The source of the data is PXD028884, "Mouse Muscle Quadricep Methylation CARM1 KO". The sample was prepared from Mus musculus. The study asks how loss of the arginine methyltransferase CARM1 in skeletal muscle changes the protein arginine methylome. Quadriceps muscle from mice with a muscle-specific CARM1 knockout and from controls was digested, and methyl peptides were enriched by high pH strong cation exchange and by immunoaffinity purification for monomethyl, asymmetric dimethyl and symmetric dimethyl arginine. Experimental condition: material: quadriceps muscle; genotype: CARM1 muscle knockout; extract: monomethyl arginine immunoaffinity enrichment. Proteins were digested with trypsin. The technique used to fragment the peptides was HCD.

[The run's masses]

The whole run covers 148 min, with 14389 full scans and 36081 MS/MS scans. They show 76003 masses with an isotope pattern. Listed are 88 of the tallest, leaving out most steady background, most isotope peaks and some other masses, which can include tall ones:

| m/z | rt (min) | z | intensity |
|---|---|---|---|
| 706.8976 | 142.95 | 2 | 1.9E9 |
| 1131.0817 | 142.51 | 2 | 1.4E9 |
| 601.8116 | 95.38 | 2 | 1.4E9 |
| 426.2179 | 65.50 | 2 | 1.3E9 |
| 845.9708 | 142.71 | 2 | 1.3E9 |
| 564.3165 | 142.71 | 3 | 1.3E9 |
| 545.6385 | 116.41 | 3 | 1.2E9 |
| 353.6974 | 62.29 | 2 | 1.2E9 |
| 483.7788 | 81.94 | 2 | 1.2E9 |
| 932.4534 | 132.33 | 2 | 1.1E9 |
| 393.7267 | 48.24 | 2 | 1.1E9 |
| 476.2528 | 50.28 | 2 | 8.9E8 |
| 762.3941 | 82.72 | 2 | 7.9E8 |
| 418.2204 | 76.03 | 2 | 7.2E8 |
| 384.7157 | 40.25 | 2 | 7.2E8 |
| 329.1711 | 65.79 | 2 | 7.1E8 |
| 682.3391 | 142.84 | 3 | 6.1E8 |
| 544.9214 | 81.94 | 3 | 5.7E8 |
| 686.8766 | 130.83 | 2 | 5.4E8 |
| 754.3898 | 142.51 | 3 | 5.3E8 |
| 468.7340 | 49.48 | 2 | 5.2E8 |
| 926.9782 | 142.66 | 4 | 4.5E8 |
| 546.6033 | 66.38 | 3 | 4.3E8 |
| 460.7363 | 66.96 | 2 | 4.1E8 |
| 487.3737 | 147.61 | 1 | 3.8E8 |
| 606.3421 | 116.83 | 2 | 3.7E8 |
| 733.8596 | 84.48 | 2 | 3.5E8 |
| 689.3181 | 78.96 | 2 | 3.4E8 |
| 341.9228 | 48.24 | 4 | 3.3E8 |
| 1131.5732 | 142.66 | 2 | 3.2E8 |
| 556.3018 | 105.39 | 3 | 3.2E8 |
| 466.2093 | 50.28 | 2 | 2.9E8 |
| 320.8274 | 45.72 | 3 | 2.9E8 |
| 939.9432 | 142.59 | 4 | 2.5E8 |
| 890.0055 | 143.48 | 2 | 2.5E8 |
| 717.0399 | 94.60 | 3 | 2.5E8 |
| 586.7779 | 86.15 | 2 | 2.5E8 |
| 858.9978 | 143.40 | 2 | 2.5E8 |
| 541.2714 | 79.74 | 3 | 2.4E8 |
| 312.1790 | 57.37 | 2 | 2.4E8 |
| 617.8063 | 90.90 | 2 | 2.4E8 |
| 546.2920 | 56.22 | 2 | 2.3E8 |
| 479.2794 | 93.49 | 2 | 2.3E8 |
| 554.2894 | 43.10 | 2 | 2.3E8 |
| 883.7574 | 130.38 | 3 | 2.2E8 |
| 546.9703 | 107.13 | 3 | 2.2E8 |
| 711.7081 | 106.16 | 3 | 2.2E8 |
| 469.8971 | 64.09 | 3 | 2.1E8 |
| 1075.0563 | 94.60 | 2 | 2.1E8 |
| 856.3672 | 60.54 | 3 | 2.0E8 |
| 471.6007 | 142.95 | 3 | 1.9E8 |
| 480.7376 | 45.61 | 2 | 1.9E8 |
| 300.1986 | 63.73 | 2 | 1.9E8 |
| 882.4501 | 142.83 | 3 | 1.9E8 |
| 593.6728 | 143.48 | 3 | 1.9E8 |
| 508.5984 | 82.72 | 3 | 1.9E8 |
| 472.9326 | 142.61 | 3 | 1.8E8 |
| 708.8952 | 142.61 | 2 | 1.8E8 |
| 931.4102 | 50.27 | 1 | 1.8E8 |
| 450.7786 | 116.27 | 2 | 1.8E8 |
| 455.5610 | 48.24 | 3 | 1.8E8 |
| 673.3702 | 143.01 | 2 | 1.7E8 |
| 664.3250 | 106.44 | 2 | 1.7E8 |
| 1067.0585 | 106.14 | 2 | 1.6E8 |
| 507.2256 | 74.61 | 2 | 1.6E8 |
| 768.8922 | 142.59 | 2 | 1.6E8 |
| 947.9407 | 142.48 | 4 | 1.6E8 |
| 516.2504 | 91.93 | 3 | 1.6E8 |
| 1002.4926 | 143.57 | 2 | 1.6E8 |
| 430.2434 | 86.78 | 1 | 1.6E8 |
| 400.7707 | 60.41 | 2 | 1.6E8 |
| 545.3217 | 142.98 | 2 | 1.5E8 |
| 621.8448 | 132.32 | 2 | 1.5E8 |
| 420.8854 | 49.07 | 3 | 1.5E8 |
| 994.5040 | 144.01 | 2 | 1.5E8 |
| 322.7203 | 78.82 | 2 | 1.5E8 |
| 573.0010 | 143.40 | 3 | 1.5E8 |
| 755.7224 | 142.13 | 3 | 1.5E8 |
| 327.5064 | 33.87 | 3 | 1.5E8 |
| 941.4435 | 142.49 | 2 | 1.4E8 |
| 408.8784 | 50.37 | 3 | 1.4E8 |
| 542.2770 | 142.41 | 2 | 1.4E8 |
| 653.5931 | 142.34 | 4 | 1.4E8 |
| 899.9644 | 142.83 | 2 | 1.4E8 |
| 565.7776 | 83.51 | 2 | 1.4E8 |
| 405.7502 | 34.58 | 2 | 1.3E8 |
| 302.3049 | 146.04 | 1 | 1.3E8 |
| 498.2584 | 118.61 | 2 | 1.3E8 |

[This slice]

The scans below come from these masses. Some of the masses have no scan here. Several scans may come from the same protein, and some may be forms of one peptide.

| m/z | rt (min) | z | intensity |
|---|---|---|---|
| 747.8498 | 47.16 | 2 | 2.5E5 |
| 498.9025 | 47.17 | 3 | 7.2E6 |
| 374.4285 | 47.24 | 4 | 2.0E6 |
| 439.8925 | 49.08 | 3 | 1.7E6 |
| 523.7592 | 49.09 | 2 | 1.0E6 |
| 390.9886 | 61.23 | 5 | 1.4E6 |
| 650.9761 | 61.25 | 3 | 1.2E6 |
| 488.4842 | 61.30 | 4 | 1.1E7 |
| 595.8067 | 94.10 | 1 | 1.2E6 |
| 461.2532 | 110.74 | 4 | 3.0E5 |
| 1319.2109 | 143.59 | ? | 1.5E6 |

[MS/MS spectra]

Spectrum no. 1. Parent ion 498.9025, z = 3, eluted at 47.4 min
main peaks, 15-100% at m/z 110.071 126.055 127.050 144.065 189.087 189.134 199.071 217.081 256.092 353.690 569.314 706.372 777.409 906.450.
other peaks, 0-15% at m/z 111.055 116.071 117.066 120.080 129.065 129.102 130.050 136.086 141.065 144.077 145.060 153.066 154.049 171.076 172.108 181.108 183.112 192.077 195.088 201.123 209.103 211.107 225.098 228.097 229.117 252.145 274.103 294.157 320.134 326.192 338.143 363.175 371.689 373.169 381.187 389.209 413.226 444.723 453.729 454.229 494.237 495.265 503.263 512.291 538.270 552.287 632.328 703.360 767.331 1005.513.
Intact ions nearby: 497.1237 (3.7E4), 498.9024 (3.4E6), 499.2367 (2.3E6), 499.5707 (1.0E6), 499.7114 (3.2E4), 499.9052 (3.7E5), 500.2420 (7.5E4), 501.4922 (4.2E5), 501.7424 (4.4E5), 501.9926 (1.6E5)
Fragment matches: 110.071 immonium H; 117.066 internal GS-CO; 127.050 internal GS-H2O; 145.060 internal GS; 172.108 y_1-NH3+; 181.108 internal AH-CO; 189.087 a_2+; 189.134 y_1+; 195.088 internal HG; 199.071 b_2-H2O+; 201.123 internal EV-CO; 209.103 internal AH; 211.107 internal EV-H2O; 217.081 b_2+; 225.098 internal SH; 229.117 internal EV; 256.092 b_3-H2O+; 274.103 b_3+; 294.157 internal HGV; 320.134 internal EAH-H2O; 326.192 y_2+; 338.143 internal EAH; 353.690 y_6++; 373.169 internal GSEV; 381.187 internal HGVS; 389.209 y_7++; 413.226 y_3+; 444.723 y_8-H2O++; 453.729 y_8++; 495.265 y_4-NH3+; 503.263 y_9++; 512.291 y_4+; 552.287 y_5-NH3+; 569.314 y_5+; 706.372 y_6+; 777.409 y_7+; 906.450 y_8+; 1005.513 y_9+
Proposed peptide: DTGSEVEAHGVSHR(me)
Certainty: 90%
Also possible: none
Source protein: Synemin (Synm, Q70IV5)

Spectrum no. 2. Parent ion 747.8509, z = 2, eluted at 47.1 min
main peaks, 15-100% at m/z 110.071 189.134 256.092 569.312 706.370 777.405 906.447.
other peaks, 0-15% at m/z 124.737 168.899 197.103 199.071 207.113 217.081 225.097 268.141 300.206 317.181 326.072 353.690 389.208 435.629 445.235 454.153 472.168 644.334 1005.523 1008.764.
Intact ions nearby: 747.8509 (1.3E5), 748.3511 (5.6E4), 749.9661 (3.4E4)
The same neutral mass as scan 1, in a different charge state and at about the same time. Shared peaks include that scan's b_2+, y_1+, y_5+, y_6+, y_7+, y_7++, y_8+ and y_9+.
Fragment matches: 110.071 immonium H; 189.134 y_1+; 197.103 internal SH-CO; 199.071 b_2-H2O+; 217.081 b_2+; 225.097 internal SH; 256.092 b_3-H2O+; 389.208 y_7++; 472.168 b_5-H2O+; 569.312 y_5+; 706.370 y_6+; 777.405 y_7+; 906.447 y_8+; 1005.523 y_9+
Proposed peptide: DTGSEVEAHGVSHR(me)
Certainty: 90%
Also possible: none
Source protein: Synemin (Synm, Q70IV5)

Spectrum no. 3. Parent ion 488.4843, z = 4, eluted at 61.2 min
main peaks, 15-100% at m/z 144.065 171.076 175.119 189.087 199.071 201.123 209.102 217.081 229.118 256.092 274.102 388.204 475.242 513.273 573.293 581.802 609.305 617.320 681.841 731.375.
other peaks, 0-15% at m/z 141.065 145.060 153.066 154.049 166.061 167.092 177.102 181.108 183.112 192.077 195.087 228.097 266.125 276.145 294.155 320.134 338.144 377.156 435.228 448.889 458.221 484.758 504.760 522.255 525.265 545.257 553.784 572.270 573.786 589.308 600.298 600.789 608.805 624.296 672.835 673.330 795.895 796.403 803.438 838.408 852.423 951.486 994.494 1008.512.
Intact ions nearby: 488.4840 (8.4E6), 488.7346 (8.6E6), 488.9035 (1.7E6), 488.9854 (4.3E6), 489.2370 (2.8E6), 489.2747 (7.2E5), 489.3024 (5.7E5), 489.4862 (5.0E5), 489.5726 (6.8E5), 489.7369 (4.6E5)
Compared with scan 1, the neutral mass is about 456.22 Da heavier. Shared peaks include that scan's b_2+ and b_3+. Moved by the same mass, divided by the ion's charge: that scan's y_6++ to 581.802 (y_10++ here), y_7++ to 617.320 (y_11++ here), y_8++ to 681.841 (y_12++ here), y_9++ to 731.375 (y_13++ here).
Fragment matches: 145.060 internal GS; 167.092 internal HG-CO; 175.119 y_1+; 181.108 internal AH-CO; 189.087 a_2+; 195.087 internal HG; 199.071 b_2-H2O+; 201.123 internal EV-CO; 209.102 internal AH; 217.081 b_2+; 229.118 internal EV; 256.092 b_3-H2O+; 266.125 internal AHG; 274.102 b_3+; 294.155 internal HGV; 320.134 internal EAH-H2O; 338.144 internal EAH; 388.204 y_10+++; 435.228 y_7++; 475.242 y_4+; 484.758 y_8++; 504.760 y_9-NH3++; 513.273 y_9++; 573.293 y_10-NH3++; 581.802 y_10++; 608.805 y_11-NH3++; 617.320 y_11++; 672.835 y_12-H2O++; 673.330 y_12-NH3++; 681.841 y_12++; 731.375 y_13++; 795.895 y_14++; 796.403 y_14++ isotope; 852.423 y_7-NH3+; 951.486 y_8-NH3+; 1008.512 y_9-NH3+
Proposed peptide: DTGSEVEAHGVSHR(me)GGWR
Certainty: 85%
Also possible: none
Source protein: Synemin (Synm, Q70IV5)

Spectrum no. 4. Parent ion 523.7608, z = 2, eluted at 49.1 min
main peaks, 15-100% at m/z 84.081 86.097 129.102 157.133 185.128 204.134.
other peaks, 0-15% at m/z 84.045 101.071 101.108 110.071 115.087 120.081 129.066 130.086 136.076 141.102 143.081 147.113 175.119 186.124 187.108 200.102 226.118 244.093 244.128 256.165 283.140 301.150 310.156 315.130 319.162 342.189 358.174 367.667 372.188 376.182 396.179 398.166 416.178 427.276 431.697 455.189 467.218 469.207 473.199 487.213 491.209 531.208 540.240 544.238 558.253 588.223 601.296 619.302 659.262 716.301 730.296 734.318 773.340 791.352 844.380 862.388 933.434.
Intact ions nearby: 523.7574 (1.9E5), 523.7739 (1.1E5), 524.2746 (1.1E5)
Fragment matches: 84.081 immonium K-NH3; 86.097 immonium L/I; 101.071 internal AG-CO; 101.108 immonium K; 115.087 internal AA-CO; 129.066 internal AG; 129.102 y_1-H2O+; 130.086 y_1-NH3+; 143.081 internal AA; 147.113 y_1+; 157.133 a_2+; 185.128 b_2+; 186.124 y_2-H2O+; 187.108 y_2-NH3+; 200.102 internal AAG; 204.134 y_2+; 244.093 internal AGD; 244.128 internal DK; 256.165 b_3+; 301.150 y_3-H2O+; 310.156 y_6++; 315.130 internal AAGD; 319.162 y_3+; 358.174 y_4-H2O+; 367.667 y_7++; 372.188 internal AGDK; 376.182 y_4+; 396.179 y_8++; 416.178 internal GDKD; 431.697 y_9++; 467.218 y_10++; 473.199 y_5-H2O+; 491.209 y_5+; 601.296 y_6-H2O+; 619.302 y_6+; 773.340 y_8-H2O+; 791.352 y_8+; 844.380 y_9-H2O+; 862.388 y_9+; 933.434 y_10+
Proposed peptide: LAAGDKDGDGK
Certainty: 99%
Also possible: none
Source protein: Parvalbumin alpha (Pvalb, P32848)

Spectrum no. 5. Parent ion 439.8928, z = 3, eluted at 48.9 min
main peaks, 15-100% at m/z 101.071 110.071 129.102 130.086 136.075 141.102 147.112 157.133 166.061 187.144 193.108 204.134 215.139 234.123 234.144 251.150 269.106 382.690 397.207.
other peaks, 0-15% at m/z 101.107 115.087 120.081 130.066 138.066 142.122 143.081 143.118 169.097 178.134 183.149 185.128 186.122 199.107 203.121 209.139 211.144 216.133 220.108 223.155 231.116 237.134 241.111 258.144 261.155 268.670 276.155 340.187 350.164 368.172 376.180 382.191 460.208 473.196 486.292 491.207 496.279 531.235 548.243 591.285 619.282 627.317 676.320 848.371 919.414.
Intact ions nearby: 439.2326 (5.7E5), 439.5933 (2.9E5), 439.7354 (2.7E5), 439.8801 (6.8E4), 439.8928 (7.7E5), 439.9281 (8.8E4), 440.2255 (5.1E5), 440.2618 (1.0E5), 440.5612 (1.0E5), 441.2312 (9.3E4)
Against scan 4, the neutral mass is about 271.15 Da heavier. The two peak together, so the shorter may have broken off the longer in the ion source. Shared peaks include scan 4's y_1+, y_2+, y_4+ and y_5+.
Fragment matches: 101.107 immonium K; 129.102 y_1-H2O+; 130.086 y_1-NH3+; 147.112 y_1+; 186.122 y_2-H2O+; 187.144 a_2+; 204.134 y_2+; 215.139 b_2+; 376.180 y_4+; 460.208 y_9++; 473.196 y_5-H2O+; 491.207 y_5+; 676.320 y_6+; 848.371 y_8+; 919.414 y_9+
Proposed peptide: TLLAAGDK(cam)DGDGK
Certainty: 80%
Also possible: TLLAAGD(cam)KDGDGK (confidence 5%)
Source protein: Parvalbumin alpha (Pvalb, P32848)

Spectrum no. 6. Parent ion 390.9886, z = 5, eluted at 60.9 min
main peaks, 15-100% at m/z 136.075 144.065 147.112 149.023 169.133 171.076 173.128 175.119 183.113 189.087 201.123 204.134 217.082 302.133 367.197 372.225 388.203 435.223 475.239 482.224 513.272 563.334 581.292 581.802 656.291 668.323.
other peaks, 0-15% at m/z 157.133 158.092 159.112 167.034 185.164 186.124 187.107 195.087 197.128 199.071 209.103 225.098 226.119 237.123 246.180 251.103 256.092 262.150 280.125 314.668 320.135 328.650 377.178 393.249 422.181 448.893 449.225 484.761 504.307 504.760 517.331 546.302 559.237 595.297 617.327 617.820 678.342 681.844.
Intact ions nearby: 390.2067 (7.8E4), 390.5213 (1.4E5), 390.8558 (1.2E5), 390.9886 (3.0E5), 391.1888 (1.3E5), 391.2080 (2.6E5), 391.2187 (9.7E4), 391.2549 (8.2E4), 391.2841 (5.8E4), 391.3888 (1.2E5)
The same neutral mass as scan 3, at another charge and at about the same time. The peaks in common include scan 3's y_1+, y_4+, y_7++, y_8++, y_9++, y_10++, y_10+++ and y_12++.
Fragment matches: 158.092 y_1-NH3+; 175.119 y_1+; 189.087 a_2+; 199.071 b_2-H2O+; 217.082 b_2+; 256.092 b_3-H2O+; 314.668 y_5-NH3++; 388.203 y_10+++; 435.223 y_7++; 475.239 y_4+; 484.761 y_8++; 504.760 y_9-NH3++; 513.272 y_9++; 581.802 y_10++; 681.844 y_12++
Proposed peptide: DTGSEVEAHGVSHR(me)GGWR
Certainty: 85%
Also possible: none
Source protein: Synemin (Synm, Q70IV5)

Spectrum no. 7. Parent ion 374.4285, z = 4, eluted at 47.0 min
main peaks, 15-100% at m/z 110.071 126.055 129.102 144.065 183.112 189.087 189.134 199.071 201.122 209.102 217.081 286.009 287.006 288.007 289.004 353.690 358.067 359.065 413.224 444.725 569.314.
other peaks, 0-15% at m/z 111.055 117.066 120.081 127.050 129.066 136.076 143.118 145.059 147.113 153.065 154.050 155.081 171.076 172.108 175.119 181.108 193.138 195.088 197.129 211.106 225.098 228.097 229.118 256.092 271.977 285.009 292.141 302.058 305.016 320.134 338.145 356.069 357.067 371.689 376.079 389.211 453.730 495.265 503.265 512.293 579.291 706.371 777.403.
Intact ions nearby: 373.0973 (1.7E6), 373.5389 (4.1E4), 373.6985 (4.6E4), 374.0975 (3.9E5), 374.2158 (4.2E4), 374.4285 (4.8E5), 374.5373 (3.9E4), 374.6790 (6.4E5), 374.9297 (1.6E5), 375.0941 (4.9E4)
The same neutral mass as scan 1, in a different charge state and at about the same time. Recurring here: that scan's y_4+, y_5+, y_6+, y_6++, y_7+, y_7++, y_8++ and y_9++.
Fragment matches: 110.071 immonium H; 172.108 y_1-NH3+; 189.087 a_2+; 189.134 y_1+; 199.071 b_2-H2O+; 217.081 b_2+; 256.092 b_3-H2O+; 320.134 internal EAH-H2O; 338.145 internal EAH; 353.690 y_6++; 389.211 y_7++; 413.224 y_3+; 444.725 y_8-H2O++; 453.730 y_8++; 495.265 y_4-NH3+; 503.265 y_9++; 512.293 y_4+; 569.314 y_5+; 706.371 y_6+; 777.403 y_7+
Proposed peptide: DTGSEVEAHGVSHR(me)
Certainty: 90%
Also possible: none
Source protein: Synemin (Synm, Q70IV5)

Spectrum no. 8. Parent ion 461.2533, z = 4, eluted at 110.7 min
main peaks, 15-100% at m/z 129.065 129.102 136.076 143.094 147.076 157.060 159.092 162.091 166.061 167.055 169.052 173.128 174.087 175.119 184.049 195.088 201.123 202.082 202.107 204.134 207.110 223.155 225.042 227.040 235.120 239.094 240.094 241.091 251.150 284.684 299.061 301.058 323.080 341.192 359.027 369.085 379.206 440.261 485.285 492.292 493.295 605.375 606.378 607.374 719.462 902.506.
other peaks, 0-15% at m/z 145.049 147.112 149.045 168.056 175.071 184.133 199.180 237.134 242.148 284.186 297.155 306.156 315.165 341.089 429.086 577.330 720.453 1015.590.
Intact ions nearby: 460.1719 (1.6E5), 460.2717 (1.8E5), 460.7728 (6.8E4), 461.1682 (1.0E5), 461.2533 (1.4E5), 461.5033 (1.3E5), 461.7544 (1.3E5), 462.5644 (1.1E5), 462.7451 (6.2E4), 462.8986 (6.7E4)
Fragment matches: 129.102 y_1-H2O+; 147.112 y_1+; 204.134 y_2+; 207.110 a_2+; 341.192 y_3+; 440.261 y_4+; 902.506 y_8+; 1015.590 y_9+
Proposed peptide: FSSSIAPHITTFLVHGK
Certainty: 90%
Also possible: none
Source protein: Phosphorylase b kinase regulatory subunit (Phkb, A0AAQ4VMQ4)

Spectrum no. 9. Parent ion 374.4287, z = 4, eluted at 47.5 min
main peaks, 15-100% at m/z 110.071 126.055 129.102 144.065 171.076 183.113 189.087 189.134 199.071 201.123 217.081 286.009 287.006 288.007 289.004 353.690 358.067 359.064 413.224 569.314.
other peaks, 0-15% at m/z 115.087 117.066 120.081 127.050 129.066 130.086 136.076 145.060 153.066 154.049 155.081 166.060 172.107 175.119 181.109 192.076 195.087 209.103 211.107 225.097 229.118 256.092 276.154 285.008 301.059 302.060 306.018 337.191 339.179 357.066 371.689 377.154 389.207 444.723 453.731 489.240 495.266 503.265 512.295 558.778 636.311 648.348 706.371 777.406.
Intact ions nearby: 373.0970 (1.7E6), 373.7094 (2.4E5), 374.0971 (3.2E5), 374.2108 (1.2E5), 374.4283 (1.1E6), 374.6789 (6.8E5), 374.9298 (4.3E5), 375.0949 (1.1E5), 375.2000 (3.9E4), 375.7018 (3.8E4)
Same neutral mass as scan 1, at another charge and at about the same time. Shared peaks include that scan's y_4+, y_5+, y_6+, y_6++, y_7+, y_7++, y_8++ and y_9++.
Fragment matches: 110.071 immonium H; 117.066 internal GS-CO; 127.050 internal GS-H2O; 145.060 internal GS; 172.107 y_1-NH3+; 181.109 internal AH-CO; 189.087 a_2+; 189.134 y_1+; 195.087 internal HG; 199.071 b_2-H2O+; 201.123 internal EV-CO; 209.103 internal AH; 211.107 internal EV-H2O; 217.081 b_2+; 225.097 internal SH; 229.118 internal EV; 256.092 b_3-H2O+; 276.154 y_5-H2O++; 353.690 y_6++; 389.207 y_7++; 413.224 y_3+; 444.723 y_8-H2O++; 453.731 y_8++; 495.266 y_4-NH3+; 503.265 y_9++; 512.295 y_4+; 558.778 y_10-H2O++; 569.314 y_5+; 706.371 y_6+; 777.406 y_7+
Proposed peptide: DTGSEVEAHGVSHR(me)
Certainty: 90%
Also possible: none
Source protein: Synemin (Synm, Q70IV5)

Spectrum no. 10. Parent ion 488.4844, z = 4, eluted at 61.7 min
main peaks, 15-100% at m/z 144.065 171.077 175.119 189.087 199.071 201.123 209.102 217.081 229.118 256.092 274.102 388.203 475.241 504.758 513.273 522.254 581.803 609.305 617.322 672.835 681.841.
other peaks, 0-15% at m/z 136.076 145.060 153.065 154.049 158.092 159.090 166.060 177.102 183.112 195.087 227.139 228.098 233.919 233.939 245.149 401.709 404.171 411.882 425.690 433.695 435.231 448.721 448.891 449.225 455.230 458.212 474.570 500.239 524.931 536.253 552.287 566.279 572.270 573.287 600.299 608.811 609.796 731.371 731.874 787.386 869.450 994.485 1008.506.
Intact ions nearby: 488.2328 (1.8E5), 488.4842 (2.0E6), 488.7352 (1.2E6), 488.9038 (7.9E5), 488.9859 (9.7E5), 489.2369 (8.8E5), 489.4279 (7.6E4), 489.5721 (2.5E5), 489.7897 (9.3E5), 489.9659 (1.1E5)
Same precursor as scan 3. Shared peaks include scan 3's y_4+, y_7++, y_9++, y_10++, y_10+++, y_11++, y_12++ and y_13++.
Fragment matches: 145.060 internal GS; 158.092 y_1-NH3+; 159.090 immonium W; 175.119 y_1+; 189.087 a_2+; 195.087 internal HG; 199.071 b_2-H2O+; 201.123 internal EV-CO; 209.102 internal AH; 217.081 b_2+; 229.118 internal EV; 256.092 b_3-H2O+; 274.102 b_3+; 388.203 y_10+++; 411.882 y_11+++; 435.231 y_7++; 458.212 y_4-NH3+; 475.241 y_4+; 504.758 y_9-NH3++; 513.273 y_9++; 573.287 y_10-NH3++; 581.803 y_10++; 608.811 y_11-NH3++; 617.322 y_11++; 672.835 y_12-H2O++; 681.841 y_12++; 731.371 y_13++; 731.874 y_13++ isotope; 787.386 y_14-NH3++; 869.450 y_7+; 1008.506 y_9-NH3+
Proposed peptide: DTGSEVEAHGVSHR(me)GGWR
Certainty: 85%
Also possible: none
Source protein: Synemin (Synm, Q70IV5)

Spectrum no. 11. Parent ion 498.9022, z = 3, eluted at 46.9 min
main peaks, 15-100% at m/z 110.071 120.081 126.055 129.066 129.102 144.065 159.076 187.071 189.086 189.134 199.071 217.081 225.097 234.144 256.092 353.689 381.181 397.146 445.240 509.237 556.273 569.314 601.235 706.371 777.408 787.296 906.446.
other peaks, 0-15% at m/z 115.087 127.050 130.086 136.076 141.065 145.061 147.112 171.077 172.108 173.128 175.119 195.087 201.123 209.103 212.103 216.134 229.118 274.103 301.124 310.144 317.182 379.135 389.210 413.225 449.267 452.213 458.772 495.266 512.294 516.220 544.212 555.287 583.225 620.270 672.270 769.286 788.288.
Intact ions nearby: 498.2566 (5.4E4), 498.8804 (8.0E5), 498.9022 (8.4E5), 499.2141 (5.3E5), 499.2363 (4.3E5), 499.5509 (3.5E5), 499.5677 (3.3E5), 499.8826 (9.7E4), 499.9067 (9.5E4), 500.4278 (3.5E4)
Same neutral mass as scan 7, in a different charge state and at about the same time. Shared peaks include that scan's y_1+, y_3+, y_4+, y_5+, y_6+, y_6++, y_7+ and y_7++.
Fragment matches: 110.071 immonium H; 172.108 y_1-NH3+; 189.086 a_2+; 189.134 y_1+; 199.071 b_2-H2O+; 217.081 b_2+; 256.092 b_3-H2O+; 274.103 b_3+; 353.689 y_6++; 389.210 y_7++; 413.225 y_3+; 495.266 y_4-NH3+; 512.294 y_4+; 569.314 y_5+; 706.371 y_6+; 777.408 y_7+; 906.446 y_8+
Proposed peptide: DTGSEVEAHGVSHR(me)
Certainty: 90%
Also possible: none
Source protein: Synemin (Synm, Q70IV5)

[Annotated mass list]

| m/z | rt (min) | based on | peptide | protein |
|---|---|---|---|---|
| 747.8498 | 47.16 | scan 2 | DTGSEVEAHGVSHR(me) | Synm |
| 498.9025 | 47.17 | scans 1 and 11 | DTGSEVEAHGVSHR(me) | Synm |
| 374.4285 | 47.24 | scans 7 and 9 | DTGSEVEAHGVSHR(me) | Synm |
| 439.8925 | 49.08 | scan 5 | TLLAAGDK(cam)DGDGK (site uncertain) | Pvalb |
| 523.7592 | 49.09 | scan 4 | LAAGDKDGDGK | Pvalb |
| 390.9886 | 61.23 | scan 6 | DTGSEVEAHGVSHR(me)GGWR | Synm |
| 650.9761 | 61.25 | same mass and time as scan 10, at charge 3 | DTGSEVEAHGVSHR(me)GGWR | Synm |
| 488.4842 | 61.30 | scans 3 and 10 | DTGSEVEAHGVSHR(me)GGWR | Synm |
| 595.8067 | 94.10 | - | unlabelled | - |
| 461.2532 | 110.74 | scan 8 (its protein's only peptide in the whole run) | FSSSIAPHITTFLVHGK | Phkb (rests on one peptide) |
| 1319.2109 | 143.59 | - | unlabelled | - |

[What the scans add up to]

- Scans 1, 2, 3, 6, 7, 9, 10 and 11: 2 peptides of Synemin (Synm, Q70IV5). These scans cover residues 1468-1485 of its 1561 residues.
- Scans 4 and 5: 2 peptides of Parvalbumin alpha (Pvalb, P32848). These scans cover residues 85-97 of its 110 residues.